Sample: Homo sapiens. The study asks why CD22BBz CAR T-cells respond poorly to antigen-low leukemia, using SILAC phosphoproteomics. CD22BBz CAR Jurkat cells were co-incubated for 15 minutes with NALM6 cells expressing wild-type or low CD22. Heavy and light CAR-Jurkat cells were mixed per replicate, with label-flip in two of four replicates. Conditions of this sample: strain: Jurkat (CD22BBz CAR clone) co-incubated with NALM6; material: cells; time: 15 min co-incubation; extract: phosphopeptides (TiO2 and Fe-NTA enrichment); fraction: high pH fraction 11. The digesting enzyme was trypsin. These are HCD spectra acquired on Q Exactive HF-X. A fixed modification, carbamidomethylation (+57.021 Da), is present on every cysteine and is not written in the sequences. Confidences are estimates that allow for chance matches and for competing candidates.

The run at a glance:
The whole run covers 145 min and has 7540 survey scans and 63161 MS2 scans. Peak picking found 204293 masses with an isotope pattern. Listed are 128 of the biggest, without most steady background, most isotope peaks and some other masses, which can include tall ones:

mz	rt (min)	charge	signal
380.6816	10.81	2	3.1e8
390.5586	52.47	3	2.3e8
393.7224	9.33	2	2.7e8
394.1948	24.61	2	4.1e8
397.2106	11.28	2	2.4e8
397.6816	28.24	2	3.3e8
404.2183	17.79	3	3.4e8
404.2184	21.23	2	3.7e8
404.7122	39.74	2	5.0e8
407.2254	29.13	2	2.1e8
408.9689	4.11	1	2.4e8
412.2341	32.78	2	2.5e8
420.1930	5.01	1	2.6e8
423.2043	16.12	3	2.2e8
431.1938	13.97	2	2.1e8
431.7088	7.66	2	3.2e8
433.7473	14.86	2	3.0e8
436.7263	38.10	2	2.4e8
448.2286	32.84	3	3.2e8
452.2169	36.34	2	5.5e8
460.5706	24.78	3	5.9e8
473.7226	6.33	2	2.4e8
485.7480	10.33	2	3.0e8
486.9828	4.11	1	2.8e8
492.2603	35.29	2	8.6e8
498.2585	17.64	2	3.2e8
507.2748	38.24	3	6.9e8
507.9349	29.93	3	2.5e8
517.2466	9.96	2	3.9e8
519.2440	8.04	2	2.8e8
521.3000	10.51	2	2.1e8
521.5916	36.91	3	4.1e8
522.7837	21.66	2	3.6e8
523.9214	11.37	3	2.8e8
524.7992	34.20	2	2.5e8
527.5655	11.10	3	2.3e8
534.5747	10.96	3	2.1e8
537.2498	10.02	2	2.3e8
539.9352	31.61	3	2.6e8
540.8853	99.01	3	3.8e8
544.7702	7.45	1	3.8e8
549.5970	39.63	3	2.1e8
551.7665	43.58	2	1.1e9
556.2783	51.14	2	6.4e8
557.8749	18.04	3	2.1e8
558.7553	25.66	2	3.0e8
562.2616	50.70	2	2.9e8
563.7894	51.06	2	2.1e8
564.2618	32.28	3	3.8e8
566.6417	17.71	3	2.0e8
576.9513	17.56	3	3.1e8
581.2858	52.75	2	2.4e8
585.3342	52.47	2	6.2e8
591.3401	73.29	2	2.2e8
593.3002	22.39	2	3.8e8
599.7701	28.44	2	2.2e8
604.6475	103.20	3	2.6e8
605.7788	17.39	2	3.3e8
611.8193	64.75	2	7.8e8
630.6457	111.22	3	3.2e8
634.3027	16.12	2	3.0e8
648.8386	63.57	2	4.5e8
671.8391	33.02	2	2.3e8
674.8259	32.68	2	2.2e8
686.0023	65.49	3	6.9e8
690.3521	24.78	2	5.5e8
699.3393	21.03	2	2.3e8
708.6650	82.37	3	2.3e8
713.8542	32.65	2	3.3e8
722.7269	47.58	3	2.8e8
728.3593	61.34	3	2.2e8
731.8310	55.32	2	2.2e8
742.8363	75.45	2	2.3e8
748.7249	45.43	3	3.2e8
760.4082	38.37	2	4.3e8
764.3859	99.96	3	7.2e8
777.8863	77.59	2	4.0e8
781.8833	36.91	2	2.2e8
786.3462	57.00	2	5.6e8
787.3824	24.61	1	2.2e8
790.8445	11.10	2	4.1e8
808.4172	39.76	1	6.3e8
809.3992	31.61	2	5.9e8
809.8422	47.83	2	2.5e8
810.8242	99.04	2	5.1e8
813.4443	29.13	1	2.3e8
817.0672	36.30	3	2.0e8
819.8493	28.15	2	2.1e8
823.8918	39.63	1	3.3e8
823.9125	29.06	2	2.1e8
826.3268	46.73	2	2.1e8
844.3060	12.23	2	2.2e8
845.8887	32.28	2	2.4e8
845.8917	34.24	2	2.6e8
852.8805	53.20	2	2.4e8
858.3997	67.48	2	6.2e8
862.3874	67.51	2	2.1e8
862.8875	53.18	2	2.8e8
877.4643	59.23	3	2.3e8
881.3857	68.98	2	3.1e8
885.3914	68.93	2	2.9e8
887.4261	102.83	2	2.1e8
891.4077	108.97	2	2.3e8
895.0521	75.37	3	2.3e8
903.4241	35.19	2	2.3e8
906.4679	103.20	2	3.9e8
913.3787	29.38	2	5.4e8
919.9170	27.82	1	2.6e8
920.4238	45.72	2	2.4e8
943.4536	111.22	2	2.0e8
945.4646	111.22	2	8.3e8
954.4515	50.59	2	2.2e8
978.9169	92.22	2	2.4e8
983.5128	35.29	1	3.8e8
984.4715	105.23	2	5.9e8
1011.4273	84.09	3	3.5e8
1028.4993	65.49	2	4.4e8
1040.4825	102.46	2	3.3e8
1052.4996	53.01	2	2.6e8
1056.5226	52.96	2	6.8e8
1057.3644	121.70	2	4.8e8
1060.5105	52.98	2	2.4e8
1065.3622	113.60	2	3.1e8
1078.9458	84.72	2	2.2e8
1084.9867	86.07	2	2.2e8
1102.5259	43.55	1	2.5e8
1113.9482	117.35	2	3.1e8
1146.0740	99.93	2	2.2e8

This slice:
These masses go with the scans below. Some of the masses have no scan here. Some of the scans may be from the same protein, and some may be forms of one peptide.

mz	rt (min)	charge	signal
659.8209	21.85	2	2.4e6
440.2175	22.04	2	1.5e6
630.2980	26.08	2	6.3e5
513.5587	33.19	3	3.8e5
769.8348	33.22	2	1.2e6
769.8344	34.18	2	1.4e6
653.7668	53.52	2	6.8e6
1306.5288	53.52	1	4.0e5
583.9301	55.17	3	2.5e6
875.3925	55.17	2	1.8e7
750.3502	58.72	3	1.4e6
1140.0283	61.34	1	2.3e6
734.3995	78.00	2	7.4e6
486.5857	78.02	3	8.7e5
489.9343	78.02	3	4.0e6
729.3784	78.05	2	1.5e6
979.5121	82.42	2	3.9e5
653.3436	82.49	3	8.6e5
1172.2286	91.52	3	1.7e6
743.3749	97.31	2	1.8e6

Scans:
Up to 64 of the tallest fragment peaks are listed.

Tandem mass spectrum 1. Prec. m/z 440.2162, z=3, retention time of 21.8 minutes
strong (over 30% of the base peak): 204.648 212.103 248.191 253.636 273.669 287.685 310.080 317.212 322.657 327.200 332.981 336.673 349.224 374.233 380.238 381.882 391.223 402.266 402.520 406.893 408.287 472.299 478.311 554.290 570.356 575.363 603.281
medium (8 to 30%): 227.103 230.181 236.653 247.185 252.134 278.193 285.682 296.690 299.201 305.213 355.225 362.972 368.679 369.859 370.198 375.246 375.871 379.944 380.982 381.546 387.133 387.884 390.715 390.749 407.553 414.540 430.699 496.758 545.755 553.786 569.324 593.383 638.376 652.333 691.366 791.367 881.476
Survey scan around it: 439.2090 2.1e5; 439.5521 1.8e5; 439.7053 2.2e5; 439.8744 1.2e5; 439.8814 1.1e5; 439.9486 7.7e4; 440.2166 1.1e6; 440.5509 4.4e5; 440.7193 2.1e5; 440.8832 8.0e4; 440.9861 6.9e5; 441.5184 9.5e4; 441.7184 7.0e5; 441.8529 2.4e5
Best candidate: IPECQGSK[+4.0251]S[+79.9663]PK[+4.0251] - more likely than not, 80%
Protein: Abnormal spindle-like microcephaly-associated protein (ASPM, Q8IZT6), if the peptide is right
Peak identities: [(230.181, "y2-H2O"), (248.191, "y2"), (317.212, "y3-H3PO4"), (402.520, "y10^3"), (407.553, "precursor-H3PO4^3"), (545.755, "y9-H2O^2"), (554.290, "y10-H3PO4^2"), (593.383, "y6-H3PO4"), (603.281, "y10^2"), (691.366, "y6"), (881.476, "y8-H3PO4")]

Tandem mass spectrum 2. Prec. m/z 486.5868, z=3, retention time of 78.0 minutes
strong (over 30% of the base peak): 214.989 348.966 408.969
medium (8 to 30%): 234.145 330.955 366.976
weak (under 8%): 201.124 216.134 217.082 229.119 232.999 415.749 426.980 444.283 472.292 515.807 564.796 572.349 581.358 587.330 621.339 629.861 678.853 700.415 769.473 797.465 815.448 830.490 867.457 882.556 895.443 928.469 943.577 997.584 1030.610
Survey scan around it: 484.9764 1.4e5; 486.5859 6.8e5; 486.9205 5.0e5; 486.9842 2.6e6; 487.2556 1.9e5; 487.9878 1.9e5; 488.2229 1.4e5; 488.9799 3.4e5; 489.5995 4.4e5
Best candidate: TDLSIFRT[+79.9663]PISK - almost certain, 99%
Protein: Abnormal spindle-like microcephaly-associated protein (ASPM, Q8IZT6)
Peak identities: [(216.134, "y2-H2O"), (217.082, "b2"), (234.145, "y2"), (415.749, "y7-H3PO4^2"), (444.283, "y4"), (472.292, "y8-H3PO4^2"), (515.807, "y9-H3PO4^2"), (564.796, "y9^2"), (572.349, "y10-H3PO4^2"), (621.339, "y10^2"), (629.861, "y11-H3PO4^2"), (678.853, "y11^2"), (815.448, "b7-H2O"), (830.490, "y7-H3PO4"), (928.469, "y7"), (943.577, "y8-H3PO4"), (1030.610, "y9-H3PO4")]

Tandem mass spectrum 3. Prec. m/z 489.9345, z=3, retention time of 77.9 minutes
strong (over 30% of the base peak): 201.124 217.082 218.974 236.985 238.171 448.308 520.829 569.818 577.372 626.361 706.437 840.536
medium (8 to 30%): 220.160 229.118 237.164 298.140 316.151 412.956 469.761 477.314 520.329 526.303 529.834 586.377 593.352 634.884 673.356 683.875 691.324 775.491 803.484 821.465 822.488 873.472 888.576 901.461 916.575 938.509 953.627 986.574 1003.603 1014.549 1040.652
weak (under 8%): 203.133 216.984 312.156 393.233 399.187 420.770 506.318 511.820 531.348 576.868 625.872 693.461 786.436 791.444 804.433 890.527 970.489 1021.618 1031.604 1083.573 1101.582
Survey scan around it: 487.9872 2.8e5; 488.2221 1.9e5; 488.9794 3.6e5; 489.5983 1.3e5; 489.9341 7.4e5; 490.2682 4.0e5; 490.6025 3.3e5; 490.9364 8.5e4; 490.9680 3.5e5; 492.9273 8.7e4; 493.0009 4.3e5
Relative to scan 2, this peptide measures about 10.04 Da heavier. The peaks in common include scan 2's b2. Shifted by that mass, divided by the ion's charge: scan 2's y7 to 938.509, y9^2 to 569.818, y10^2 to 626.361, y11^2 to 683.875.
Best candidate: TDLSIFR[+6.0201]T[+79.9663]PISK[+4.0251] - almost certain, 99%
Protein: Abnormal spindle-like microcephaly-associated protein (ASPM, Q8IZT6)
Peak identities: [(201.124, "int. LS"), (217.082, "b2"), (220.160, "y2-H2O"), (229.118, "int. DL"), (238.171, "y2"), (298.140, "int. DLS-H2O"), (312.156, "b3-H2O"), (316.151, "int. DLS"), (399.187, "b4-H2O"), (420.770, "y7-H3PO4^2"), (448.308, "y4"), (469.761, "y7^2"), (477.314, "y8-H3PO4^2"), (520.829, "y9-H3PO4^2"), (526.303, "y8^2"), (531.348, "y5-H3PO4"), (569.818, "y9^2"), (577.372, "y10-H3PO4^2"), (626.361, "y10^2"), (634.884, "y11-H3PO4^2"), (683.875, "y11^2"), (693.461, "y6-H3PO4"), (791.444, "y6"), (821.465, "b7-H2O"), (840.536, "y7-H3PO4"), (938.509, "y7"), (953.627, "y8-H3PO4"), (1040.652, "y9-H3PO4")]

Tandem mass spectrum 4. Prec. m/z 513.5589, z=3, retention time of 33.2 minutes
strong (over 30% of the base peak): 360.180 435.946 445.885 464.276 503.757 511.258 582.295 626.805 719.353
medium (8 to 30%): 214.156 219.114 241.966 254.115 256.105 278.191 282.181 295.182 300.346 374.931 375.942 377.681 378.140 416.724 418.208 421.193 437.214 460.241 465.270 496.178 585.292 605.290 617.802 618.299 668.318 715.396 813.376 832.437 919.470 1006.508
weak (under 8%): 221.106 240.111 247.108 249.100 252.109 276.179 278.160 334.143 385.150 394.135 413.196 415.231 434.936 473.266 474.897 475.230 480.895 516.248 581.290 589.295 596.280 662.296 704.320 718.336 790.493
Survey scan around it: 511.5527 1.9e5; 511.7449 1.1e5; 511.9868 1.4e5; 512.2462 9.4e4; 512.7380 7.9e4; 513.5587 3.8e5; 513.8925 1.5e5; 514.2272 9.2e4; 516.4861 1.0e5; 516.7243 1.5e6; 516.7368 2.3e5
Best candidate: STT[+79.9663]YSSLHASENR[+6.0201] - more likely than not, 75%; alternatively S[+79.9663]TTYSSLHASENR[+6.0201] - less likely, 15%; alternatively ST[+79.9663]TYSSLHASENR[+6.0201] - less likely, 5%
Protein: Abnormal spindle-like microcephaly-associated protein (ASPM, Q8IZT6)
Peak identities (top candidate): [(278.160, "y2-NH3"), (295.182, "y2"), (360.180, "y6^2"), (416.724, "y7^2"), (460.241, "y8^2"), (480.895, "precursor-H3PO4^3"), (503.757, "y9^2"), (511.258, "y4"), (582.295, "y5"), (585.292, "y10^2"), (626.805, "y11-H3PO4^2"), (719.353, "y6"), (832.437, "y7"), (919.470, "y8"), (1006.508, "y9")]

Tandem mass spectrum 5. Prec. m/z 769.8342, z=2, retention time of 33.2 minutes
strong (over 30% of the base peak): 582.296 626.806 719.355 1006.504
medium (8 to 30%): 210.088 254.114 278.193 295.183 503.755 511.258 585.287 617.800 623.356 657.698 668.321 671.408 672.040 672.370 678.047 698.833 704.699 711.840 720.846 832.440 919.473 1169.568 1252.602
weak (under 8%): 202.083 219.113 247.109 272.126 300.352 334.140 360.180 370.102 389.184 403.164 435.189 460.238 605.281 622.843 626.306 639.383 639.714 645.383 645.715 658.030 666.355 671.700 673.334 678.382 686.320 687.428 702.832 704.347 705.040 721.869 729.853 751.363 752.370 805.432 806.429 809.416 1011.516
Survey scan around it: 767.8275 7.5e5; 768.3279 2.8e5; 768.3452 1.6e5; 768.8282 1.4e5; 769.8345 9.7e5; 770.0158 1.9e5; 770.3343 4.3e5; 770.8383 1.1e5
Best candidate: STT[+79.9663]YSSLHASENR[+6.0201] - highly likely, 95%
Protein: Abnormal spindle-like microcephaly-associated protein (ASPM, Q8IZT6)
Peak identities: [(272.126, "b3-H3PO4"), (295.183, "y2"), (360.180, "y6^2"), (370.102, "b3"), (435.189, "b4-H3PO4"), (460.238, "y8^2"), (503.755, "y9^2"), (511.258, "y4"), (582.296, "y5"), (585.287, "y10^2"), (626.806, "y11-H3PO4^2"), (719.355, "y6"), (720.846, "precursor-H3PO4^2"), (832.440, "y7"), (919.473, "y8"), (1006.504, "y9"), (1169.568, "y10"), (1252.602, "y11-H3PO4")]

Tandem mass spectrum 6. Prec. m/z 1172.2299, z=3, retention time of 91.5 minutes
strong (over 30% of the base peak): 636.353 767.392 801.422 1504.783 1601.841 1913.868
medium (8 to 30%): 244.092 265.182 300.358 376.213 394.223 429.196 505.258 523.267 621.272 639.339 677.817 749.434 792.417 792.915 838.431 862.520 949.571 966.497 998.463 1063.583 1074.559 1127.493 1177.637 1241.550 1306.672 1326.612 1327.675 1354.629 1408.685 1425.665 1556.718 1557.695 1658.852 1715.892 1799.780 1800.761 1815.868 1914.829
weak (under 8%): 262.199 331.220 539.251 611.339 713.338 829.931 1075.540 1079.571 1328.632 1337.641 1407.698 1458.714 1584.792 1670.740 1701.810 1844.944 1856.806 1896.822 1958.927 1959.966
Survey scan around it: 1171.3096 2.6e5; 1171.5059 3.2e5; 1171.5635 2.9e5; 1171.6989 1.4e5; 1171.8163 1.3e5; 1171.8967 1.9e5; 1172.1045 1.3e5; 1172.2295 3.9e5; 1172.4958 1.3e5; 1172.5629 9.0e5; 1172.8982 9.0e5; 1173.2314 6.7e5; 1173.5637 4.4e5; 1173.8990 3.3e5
Best candidate: VR[+6.0201]S[+79.9663]PLQACENLAMNEGGPPTENNSLILEENK[+4.0251] - almost certain, 99%
Protein: Abnormal spindle-like microcephaly-associated protein (ASPM, Q8IZT6)
Peak identities: [(244.092, "int. EN"), (262.199, "b2"), (265.182, "y2"), (331.220, "b3-H3PO4"), (376.213, "y3-H2O"), (394.223, "y3"), (429.196, "b3"), (505.258, "y4-H2O"), (523.267, "y4"), (539.251, "int. PPTEN"), (611.339, "a5"), (621.272, "b10^2"), (636.353, "y5"), (639.339, "b5"), (677.817, "b11^2"), (713.338, "b12^2"), (749.434, "y6"), (767.392, "b6"), (792.417, "y14-H2O^2"), (792.915, "y14-NH3^2"), (801.422, "y14^2"), (829.931, "y15^2"), (838.431, "b7"), (862.520, "y7"), (998.463, "b8"), (1063.583, "y9"), (1127.493, "b9"), (1177.637, "y10"), (1241.550, "b10"), (1306.672, "y11"), (1327.675, "b12-H3PO4"), (1354.629, "b11"), (1425.665, "b12"), (1458.714, "b13-H3PO4"), (1504.783, "y13"), (1556.718, "b13"), (1584.792, "y14-NH3"), (1601.841, "y14"), (1658.852, "y15"), (1670.740, "b14"), (1701.810, "b15-H3PO4"), (1715.892, "y16"), (1799.780, "b15"), (1815.868, "b17-H3PO4"), (1844.944, "y17"), (1856.806, "b16"), (1896.822, "b17-NH3"), (1913.868, "b17"), (1958.927, "y18")]

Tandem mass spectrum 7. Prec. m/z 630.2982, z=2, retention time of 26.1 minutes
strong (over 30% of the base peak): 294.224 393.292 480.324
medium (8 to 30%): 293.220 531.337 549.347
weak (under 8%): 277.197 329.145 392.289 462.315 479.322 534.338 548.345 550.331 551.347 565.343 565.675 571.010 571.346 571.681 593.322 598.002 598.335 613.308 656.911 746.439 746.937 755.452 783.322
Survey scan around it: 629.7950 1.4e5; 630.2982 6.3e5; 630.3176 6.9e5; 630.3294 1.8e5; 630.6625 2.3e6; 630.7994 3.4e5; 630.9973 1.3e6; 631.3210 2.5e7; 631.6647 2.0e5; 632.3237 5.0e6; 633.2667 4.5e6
Best candidate: SSATIQNET[+79.9663]PK[+4.0251] - about even, 50%
Protein: Protein FAM76B (FAM76B, Q5HYJ3), if the peptide is right
Peak identities: [(329.145, "b4-H2O"), (783.322, "y6-NH3")]

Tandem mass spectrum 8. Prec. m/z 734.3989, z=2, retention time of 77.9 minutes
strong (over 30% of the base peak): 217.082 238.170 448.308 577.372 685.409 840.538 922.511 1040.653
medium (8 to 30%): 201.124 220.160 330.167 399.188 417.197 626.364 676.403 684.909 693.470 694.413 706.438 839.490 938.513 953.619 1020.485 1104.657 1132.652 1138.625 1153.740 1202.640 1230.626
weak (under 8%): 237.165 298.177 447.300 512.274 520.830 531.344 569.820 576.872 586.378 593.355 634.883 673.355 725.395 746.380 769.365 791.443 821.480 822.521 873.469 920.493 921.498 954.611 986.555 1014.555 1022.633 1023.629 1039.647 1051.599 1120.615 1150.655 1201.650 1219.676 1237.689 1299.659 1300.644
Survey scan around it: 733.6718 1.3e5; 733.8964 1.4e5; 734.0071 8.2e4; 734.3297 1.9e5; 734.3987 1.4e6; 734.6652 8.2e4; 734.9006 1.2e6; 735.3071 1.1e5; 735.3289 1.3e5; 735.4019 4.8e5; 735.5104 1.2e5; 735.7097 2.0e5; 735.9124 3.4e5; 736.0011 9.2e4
Same neutral mass as scan 3, in a different charge state and at about the same time. The peaks in common include that scan's b2, y2, y4, y6, y7, y9^2 and y10^2.
Best candidate: TDLSIFR[+6.0201]T[+79.9663]PISK[+4.0251] - almost certain, 99%
Protein: Abnormal spindle-like microcephaly-associated protein (ASPM, Q8IZT6)
Peak identities: [(201.124, "int. LS"), (217.082, "b2"), (220.160, "y2-H2O"), (238.170, "y2"), (298.177, "int. PIS"), (330.167, "b3"), (399.188, "b4-H2O"), (417.197, "b4"), (448.308, "y4"), (512.274, "b5-H2O"), (520.830, "y9-H3PO4^2"), (531.344, "y5-H3PO4"), (569.820, "y9^2"), (577.372, "y10-H3PO4^2"), (626.364, "y10^2"), (634.883, "y11-H3PO4^2"), (685.409, "precursor-H3PO4^2"), (693.470, "y6-H3PO4"), (725.395, "precursor-H2O^2"), (791.443, "y6"), (840.538, "y7-H3PO4"), (922.511, "b8-H3PO4"), (938.513, "y7"), (953.619, "y8-H3PO4"), (1020.485, "b8"), (1040.653, "y9-H3PO4"), (1051.599, "y8"), (1120.615, "y9-H2O"), (1132.652, "b10-H3PO4"), (1138.625, "y9"), (1153.740, "y10-H3PO4"), (1219.676, "b11-H3PO4"), (1230.626, "b10"), (1299.659, "b11-H2O")]

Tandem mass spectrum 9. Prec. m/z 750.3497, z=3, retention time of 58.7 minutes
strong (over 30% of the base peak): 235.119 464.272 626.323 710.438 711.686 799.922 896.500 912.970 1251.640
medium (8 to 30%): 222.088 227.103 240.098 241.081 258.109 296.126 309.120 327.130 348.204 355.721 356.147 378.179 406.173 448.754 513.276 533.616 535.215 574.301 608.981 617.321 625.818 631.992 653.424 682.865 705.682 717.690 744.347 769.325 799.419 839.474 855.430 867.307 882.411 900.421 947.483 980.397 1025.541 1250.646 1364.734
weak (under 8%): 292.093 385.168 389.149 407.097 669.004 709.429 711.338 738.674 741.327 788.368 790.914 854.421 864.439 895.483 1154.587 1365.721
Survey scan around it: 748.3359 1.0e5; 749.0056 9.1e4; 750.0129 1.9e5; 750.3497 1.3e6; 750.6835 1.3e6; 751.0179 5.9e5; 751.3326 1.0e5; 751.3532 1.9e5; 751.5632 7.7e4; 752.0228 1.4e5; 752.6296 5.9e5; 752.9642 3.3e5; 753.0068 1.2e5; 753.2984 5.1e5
Best candidate: EQS[+79.9663]PEPHLPEEGEGGK[+4.0251]PWR[+6.0201] - almost certain, 99%
Protein: Zinc finger protein 691 (ZNF691, Q5VV52)
Peak identities: [(227.103, "int. PE"), (235.119, "int. PH"), (240.098, "b2-H2O"), (241.081, "b2-NH3"), (258.109, "b2"), (327.130, "b3-H3PO4"), (348.204, "int. PHL"), (355.721, "y6^2"), (356.147, "int. PEE"), (407.097, "b3-H2O"), (448.754, "y8^2"), (464.272, "y3"), (513.276, "y9^2"), (574.301, "int. PEPHL"), (608.981, "y16^3"), (617.321, "y11-H2O^2"), (626.323, "y11^2"), (682.865, "y12^2"), (710.438, "y6"), (717.690, "precursor-H3PO4^3"), (744.347, "precursor-H2O^3"), (790.914, "y14-H2O^2"), (799.922, "y14^2"), (839.474, "y7"), (855.430, "y15-H2O^2"), (864.439, "y15^2"), (867.307, "b7-H2O"), (896.500, "y8"), (900.421, "b8-H3PO4"), (912.970, "y16^2"), (947.483, "y17-H3PO4^2"), (980.397, "b8-H2O"), (1025.541, "y9"), (1154.587, "y10"), (1251.640, "y11"), (1364.734, "y12")]

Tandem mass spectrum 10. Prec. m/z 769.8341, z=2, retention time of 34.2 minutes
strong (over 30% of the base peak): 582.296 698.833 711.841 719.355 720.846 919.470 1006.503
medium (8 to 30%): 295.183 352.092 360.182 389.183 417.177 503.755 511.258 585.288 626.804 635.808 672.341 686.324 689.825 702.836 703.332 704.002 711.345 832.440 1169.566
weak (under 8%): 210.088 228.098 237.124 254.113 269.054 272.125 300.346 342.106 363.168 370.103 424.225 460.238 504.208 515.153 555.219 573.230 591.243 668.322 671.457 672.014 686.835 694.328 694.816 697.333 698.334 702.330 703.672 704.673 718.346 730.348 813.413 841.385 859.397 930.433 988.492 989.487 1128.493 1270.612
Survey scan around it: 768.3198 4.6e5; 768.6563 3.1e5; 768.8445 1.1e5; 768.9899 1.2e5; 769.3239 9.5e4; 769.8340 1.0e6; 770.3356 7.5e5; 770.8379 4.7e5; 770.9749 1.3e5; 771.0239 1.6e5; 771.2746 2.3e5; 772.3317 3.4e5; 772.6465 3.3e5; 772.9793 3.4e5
Same precursor as scan 5. A modification may sit on another residue here, which would move the fragments between the two sites. Shared peaks include that scan's y6^2, y7, y8, y8^2, y9, y9^2, y10 and y10^2.
Best candidate: S[+79.9663]TTYSSLHASENR[+6.0201] - more likely than not, 65%; alternatively ST[+79.9663]TYSSLHASENR[+6.0201] - less likely, 30%
Protein: Abnormal spindle-like microcephaly-associated protein (ASPM, Q8IZT6)
Peak identities (top candidate): [(269.054, "b2"), (272.125, "b3-H3PO4"), (295.183, "y2"), (342.106, "a3"), (352.092, "b3-H2O"), (360.182, "y6^2"), (370.103, "b3"), (424.225, "y3"), (460.238, "y8^2"), (503.755, "y9^2"), (511.258, "y4"), (515.153, "b4-H2O"), (582.296, "y5"), (585.288, "y10^2"), (626.804, "y11-H2O^2"), (635.808, "y11^2"), (702.330, "y6-NH3"), (719.355, "y6"), (720.846, "precursor-H3PO4^2"), (832.440, "y7"), (859.397, "b8-H3PO4"), (919.470, "y8"), (930.433, "b9-H3PO4"), (988.492, "y9-H2O"), (989.487, "y9-H2O 13C"), (1006.503, "y9"), (1169.566, "y10"), (1270.612, "y11")]

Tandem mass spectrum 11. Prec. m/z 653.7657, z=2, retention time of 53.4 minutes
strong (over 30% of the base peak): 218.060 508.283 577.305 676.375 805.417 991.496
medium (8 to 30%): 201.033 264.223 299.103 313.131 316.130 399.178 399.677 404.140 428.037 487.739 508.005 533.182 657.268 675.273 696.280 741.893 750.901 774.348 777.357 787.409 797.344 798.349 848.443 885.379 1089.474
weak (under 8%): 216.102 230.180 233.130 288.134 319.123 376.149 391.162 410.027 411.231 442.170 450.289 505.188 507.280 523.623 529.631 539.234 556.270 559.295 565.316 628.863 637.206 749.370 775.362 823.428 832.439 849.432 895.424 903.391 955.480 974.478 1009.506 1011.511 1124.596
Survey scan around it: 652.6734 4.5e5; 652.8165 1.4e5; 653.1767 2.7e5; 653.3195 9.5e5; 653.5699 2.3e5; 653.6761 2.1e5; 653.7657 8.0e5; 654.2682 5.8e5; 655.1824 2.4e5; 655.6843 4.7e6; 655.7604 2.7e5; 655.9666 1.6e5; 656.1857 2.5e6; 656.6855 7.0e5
Best candidate: GCWEVS[+79.9663]PTER[+6.0201] - almost certain, 99%
Protein: Abnormal spindle-like microcephaly-associated protein (ASPM, Q8IZT6)
Peak identities: [(218.060, "b2"), (288.134, "int. WE-CO"), (316.130, "int. WE"), (376.149, "a3"), (404.140, "b3"), (411.231, "y3"), (505.188, "a4"), (508.283, "y4"), (533.182, "b4"), (577.305, "y5-H3PO4"), (657.268, "y5-H2O"), (676.375, "y6-H3PO4"), (774.348, "y6"), (805.417, "y7-H3PO4"), (885.379, "y7-H2O"), (903.391, "y7"), (991.496, "y8-H3PO4"), (1089.474, "y8")]

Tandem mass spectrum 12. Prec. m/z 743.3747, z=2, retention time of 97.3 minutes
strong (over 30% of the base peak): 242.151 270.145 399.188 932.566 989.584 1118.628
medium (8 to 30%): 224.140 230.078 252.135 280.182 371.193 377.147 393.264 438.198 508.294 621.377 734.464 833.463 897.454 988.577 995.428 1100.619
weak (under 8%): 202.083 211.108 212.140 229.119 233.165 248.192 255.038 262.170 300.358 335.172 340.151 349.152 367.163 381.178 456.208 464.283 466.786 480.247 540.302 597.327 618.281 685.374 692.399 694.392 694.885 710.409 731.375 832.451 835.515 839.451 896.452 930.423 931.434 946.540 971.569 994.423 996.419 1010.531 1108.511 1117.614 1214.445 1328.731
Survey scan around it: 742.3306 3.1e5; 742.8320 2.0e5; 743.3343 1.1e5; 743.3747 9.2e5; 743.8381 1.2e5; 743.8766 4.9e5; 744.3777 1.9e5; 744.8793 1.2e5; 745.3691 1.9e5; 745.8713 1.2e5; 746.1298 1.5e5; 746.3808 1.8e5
Best candidate: SS[+79.9663]LEGPTILDIEK[+4.0251] - about even, 55%; alternatively S[+79.9663]SLEGPTILDIEK[+4.0251] - about even, 40%
Protein: Cytoplasmic FMR1-interacting protein 1 (CYFIP1, Q7L576)
Peak identities (top candidate): [(229.119, "int. LD"), (255.038, "b2"), (262.170, "y2-H2O"), (270.145, "b3-H3PO4"), (280.182, "y2"), (393.264, "y3"), (399.188, "b4-H3PO4"), (456.208, "b5-H3PO4"), (466.786, "y8^2"), (508.294, "y4"), (540.302, "int. PTILD"), (621.377, "y5"), (694.392, "precursor-H3PO4^2"), (734.464, "y6"), (835.515, "y7"), (932.566, "y8"), (971.569, "y9-H2O"), (989.584, "y9"), (1100.619, "y10-H2O"), (1118.628, "y10")]

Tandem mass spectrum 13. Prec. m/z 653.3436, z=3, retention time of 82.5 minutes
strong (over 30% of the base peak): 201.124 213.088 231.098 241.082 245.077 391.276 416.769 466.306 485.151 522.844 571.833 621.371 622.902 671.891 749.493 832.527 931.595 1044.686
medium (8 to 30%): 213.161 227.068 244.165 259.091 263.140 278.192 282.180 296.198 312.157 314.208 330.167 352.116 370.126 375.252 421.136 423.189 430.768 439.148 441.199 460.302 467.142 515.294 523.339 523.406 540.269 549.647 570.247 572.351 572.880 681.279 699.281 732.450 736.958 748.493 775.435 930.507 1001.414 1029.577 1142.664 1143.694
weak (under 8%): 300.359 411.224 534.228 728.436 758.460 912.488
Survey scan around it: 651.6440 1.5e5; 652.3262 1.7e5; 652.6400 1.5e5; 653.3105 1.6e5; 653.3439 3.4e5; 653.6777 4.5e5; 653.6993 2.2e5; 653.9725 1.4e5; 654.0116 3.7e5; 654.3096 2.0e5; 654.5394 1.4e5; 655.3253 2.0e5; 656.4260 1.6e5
Best candidate: EEEDITVLVT[+79.9663]PEK[+4.0251]PLR[+6.0201] - almost certain, 99%
Protein: Proline/serine-rich coiled-coil protein 1 (PSRC1, Q6PGN9)
Peak identities: [(201.124, "int. TV"), (213.161, "int. VL"), (227.068, "int. ED-H2O"), (231.098, "a2"), (241.082, "b2-H2O"), (245.077, "int. ED"), (259.091, "b2"), (296.198, "int. ITV-H2O"), (312.157, "int. DIT-H2O"), (314.208, "int. ITV"), (330.167, "int. DIT"), (370.126, "b3-H2O"), (375.252, "y6^2"), (391.276, "y3"), (416.769, "y7-H3PO4^2"), (466.306, "y8-H3PO4^2"), (485.151, "b4-H2O"), (515.294, "y8^2"), (522.844, "y9-H3PO4^2"), (523.406, "y4"), (571.833, "y9^2"), (621.371, "y10^2"), (622.902, "y11-H3PO4^2"), (671.891, "y11^2"), (699.281, "b6-H2O"), (728.436, "y12^2"), (736.958, "y13-H3PO4^2"), (749.493, "y6"), (832.527, "y7-H3PO4"), (912.488, "y7-H2O"), (930.507, "y7"), (931.595, "y8-H3PO4"), (1029.577, "y8"), (1044.686, "y9-H3PO4"), (1142.664, "y9")]

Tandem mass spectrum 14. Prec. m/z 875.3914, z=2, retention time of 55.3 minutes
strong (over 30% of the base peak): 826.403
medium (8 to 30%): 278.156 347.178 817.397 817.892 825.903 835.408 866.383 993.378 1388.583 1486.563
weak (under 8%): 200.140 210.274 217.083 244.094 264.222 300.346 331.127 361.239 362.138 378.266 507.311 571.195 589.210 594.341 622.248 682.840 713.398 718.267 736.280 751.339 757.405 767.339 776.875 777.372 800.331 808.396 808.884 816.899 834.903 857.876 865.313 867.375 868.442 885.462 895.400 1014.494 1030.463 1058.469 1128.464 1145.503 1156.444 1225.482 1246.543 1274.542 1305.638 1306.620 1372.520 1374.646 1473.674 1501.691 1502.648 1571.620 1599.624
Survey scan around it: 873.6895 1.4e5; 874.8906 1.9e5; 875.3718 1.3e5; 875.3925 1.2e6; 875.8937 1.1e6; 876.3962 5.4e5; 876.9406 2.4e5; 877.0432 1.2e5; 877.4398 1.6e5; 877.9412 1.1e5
Best candidate: R[+6.0201]DS[+79.9663]GSFEQYSENIK[+4.0251] - almost certain, 99%
Protein: Abnormal spindle-like microcephaly-associated protein (ASPM, Q8IZT6)
Peak identities: [(217.083, "int. SE"), (244.094, "int. EN"), (264.222, "y2"), (278.156, "b2"), (331.127, "int. SEN"), (347.178, "b3-H3PO4"), (361.239, "y3-NH3"), (378.266, "y3"), (507.311, "y4"), (571.195, "b5-H2O"), (589.210, "b5"), (594.341, "y5"), (622.248, "b10^2"), (718.267, "b6-H2O"), (736.280, "b6"), (751.339, "b13-H3PO4^2"), (757.405, "y6"), (767.339, "b7-H3PO4"), (800.331, "b13^2"), (826.403, "precursor-H3PO4^2"), (865.313, "b7"), (866.383, "precursor-H2O^2"), (868.442, "y7-NH3"), (885.462, "y7"), (895.400, "b8-H3PO4"), (993.378, "b8"), (1014.494, "y8"), (1058.469, "b9-H3PO4"), (1145.503, "b10-H3PO4"), (1156.444, "b9"), (1274.542, "b11-H3PO4"), (1305.638, "y11"), (1372.520, "b11"), (1374.646, "y12-H3PO4"), (1388.583, "b12-H3PO4"), (1486.563, "b12")]

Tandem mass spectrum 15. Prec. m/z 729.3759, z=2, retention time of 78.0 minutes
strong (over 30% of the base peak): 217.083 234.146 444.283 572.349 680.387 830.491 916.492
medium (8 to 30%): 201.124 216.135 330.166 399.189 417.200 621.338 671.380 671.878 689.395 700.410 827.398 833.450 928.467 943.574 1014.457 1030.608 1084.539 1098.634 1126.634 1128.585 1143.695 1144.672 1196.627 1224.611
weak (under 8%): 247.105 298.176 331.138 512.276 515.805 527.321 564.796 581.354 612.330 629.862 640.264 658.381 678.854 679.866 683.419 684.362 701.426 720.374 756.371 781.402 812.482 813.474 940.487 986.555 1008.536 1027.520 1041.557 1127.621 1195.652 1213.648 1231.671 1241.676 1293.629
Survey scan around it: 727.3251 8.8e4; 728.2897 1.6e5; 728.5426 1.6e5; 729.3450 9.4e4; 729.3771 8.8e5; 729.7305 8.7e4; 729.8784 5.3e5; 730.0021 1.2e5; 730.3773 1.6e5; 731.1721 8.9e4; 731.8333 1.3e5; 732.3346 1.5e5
The same neutral mass as scan 2, at another charge and at about the same time. The peaks in common include that scan's b2, y2, y4, y7, y9^2, y10^2 and y11^2.
Best candidate: TDLSIFRT[+79.9663]PISK - almost certain, 99%
Protein: Abnormal spindle-like microcephaly-associated protein (ASPM, Q8IZT6)
Peak identities: [(201.124, "int. LS"), (216.135, "y2-H2O"), (217.083, "b2"), (234.146, "y2"), (298.176, "int. PIS"), (330.166, "b3"), (399.189, "b4-H2O"), (417.200, "b4"), (444.283, "y4"), (512.276, "b5-H2O"), (515.805, "y9-H3PO4^2"), (527.321, "y5-H3PO4"), (564.796, "y9^2"), (572.349, "y10-H3PO4^2"), (612.330, "y10-H2O^2"), (621.338, "y10^2"), (629.862, "y11-H3PO4^2"), (678.854, "y11^2"), (680.387, "precursor-H3PO4^2"), (683.419, "y6-H3PO4"), (720.374, "precursor-H2O^2"), (781.402, "y6"), (830.491, "y7-H3PO4"), (833.450, "b7"), (916.492, "b8-H3PO4"), (928.467, "y7"), (943.574, "y8-H3PO4"), (1030.608, "y9-H3PO4"), (1041.557, "y8"), (1126.634, "b10-H3PO4"), (1128.585, "y9"), (1143.695, "y10-H3PO4"), (1224.611, "b10"), (1241.676, "y10"), (1293.629, "b11-H2O")]

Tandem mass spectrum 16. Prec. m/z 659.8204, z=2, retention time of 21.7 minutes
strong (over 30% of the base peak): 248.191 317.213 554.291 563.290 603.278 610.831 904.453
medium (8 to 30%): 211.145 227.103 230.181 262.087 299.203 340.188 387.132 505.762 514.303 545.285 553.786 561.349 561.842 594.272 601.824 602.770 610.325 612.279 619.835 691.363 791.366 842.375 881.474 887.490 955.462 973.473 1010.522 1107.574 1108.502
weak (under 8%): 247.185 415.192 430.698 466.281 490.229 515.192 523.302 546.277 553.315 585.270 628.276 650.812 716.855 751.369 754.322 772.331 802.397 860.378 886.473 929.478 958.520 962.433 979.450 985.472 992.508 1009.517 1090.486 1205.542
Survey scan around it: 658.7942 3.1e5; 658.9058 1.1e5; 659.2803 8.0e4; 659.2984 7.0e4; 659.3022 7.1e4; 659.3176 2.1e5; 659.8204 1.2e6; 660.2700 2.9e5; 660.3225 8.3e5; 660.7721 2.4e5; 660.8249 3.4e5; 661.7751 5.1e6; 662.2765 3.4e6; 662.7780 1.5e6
Best candidate: IPECQGSK[+4.0251]S[+79.9663]PK[+4.0251] - almost certain, 99%
Protein: Abnormal spindle-like microcephaly-associated protein (ASPM, Q8IZT6)
Peak identities: [(211.145, "b2"), (227.103, "int. PE"), (230.181, "y2-H2O"), (248.191, "y2"), (317.213, "y3-H3PO4"), (340.188, "b3"), (387.132, "int. PEC"), (415.192, "y3"), (490.229, "y8^2"), (505.762, "y9-H3PO4^2"), (515.192, "int. PECQ"), (554.291, "y10-H3PO4^2"), (594.272, "y10-H2O^2"), (603.278, "y10^2"), (610.831, "precursor-H3PO4^2"), (628.276, "b5"), (650.812, "precursor-H2O^2"), (691.363, "y6"), (754.322, "b7-H2O"), (772.331, "b7"), (802.397, "y7-NH3"), (881.474, "y8-H3PO4"), (904.453, "b8"), (962.433, "y8-NH3"), (973.473, "b9-H3PO4"), (979.450, "y8"), (1010.522, "y9-H3PO4"), (1090.486, "y9-H2O"), (1107.574, "y10-H3PO4"), (1108.502, "y9"), (1205.542, "y10")]

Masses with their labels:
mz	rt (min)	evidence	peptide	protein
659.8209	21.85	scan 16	IPECQGSK[+4.0251]S[+79.9663]PK[+4.0251]	ASPM
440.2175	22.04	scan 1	IPECQGSK[+4.0251]S[+79.9663]PK[+4.0251] (uncertain)	ASPM, if the peptide is right
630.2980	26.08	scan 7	SSATIQNET[+79.9663]PK[+4.0251] (uncertain)	FAM76B, if the peptide is right
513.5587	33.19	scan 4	STT[+79.9663]YSSLHASENR[+6.0201] (site uncertain)	ASPM
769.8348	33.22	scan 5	STT[+79.9663]YSSLHASENR[+6.0201]	ASPM
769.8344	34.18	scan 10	S[+79.9663]TTYSSLHASENR[+6.0201] (site uncertain)	ASPM
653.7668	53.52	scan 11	GCWEVS[+79.9663]PTER[+6.0201]	ASPM
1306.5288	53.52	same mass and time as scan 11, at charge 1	GCWEVS[+79.9663]PTER[+6.0201]	ASPM
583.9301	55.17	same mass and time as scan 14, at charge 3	R[+6.0201]DS[+79.9663]GSFEQYSENIK[+4.0251]	ASPM
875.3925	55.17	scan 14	R[+6.0201]DS[+79.9663]GSFEQYSENIK[+4.0251]	ASPM
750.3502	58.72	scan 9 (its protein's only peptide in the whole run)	EQS[+79.9663]PEPHLPEEGEGGK[+4.0251]PWR[+6.0201]	ZNF691 (rests on one peptide)
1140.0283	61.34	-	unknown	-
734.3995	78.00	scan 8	TDLSIFR[+6.0201]T[+79.9663]PISK[+4.0251]	ASPM
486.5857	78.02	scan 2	TDLSIFRT[+79.9663]PISK	ASPM
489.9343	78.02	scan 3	TDLSIFR[+6.0201]T[+79.9663]PISK[+4.0251]	ASPM
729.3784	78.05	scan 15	TDLSIFRT[+79.9663]PISK	ASPM
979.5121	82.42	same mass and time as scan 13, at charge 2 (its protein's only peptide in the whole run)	EEEDITVLVT[+79.9663]PEK[+4.0251]PLR[+6.0201]	PSRC1 (rests on one peptide)
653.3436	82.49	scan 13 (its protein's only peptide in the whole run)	EEEDITVLVT[+79.9663]PEK[+4.0251]PLR[+6.0201]	PSRC1 (rests on one peptide)
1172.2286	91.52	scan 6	VR[+6.0201]S[+79.9663]PLQACENLAMNEGGPPTENNSLILEENK[+4.0251]	ASPM
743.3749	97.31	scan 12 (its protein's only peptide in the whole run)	SS[+79.9663]LEGPTILDIEK[+4.0251] (site uncertain)	CYFIP1 (rests on one peptide)

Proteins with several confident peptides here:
- Scans 2, 3, 4, 5, 6, 8, 10, 11, 14, 15 and 16: 6 peptides of Abnormal spindle-like microcephaly-associated protein (ASPM, Q8IZT6). These scans cover residues 9-18, 188-218, 244-256, 438-448, 640-651 and 1101-1114 of its 3477 residues. Scan 1 may belong here too.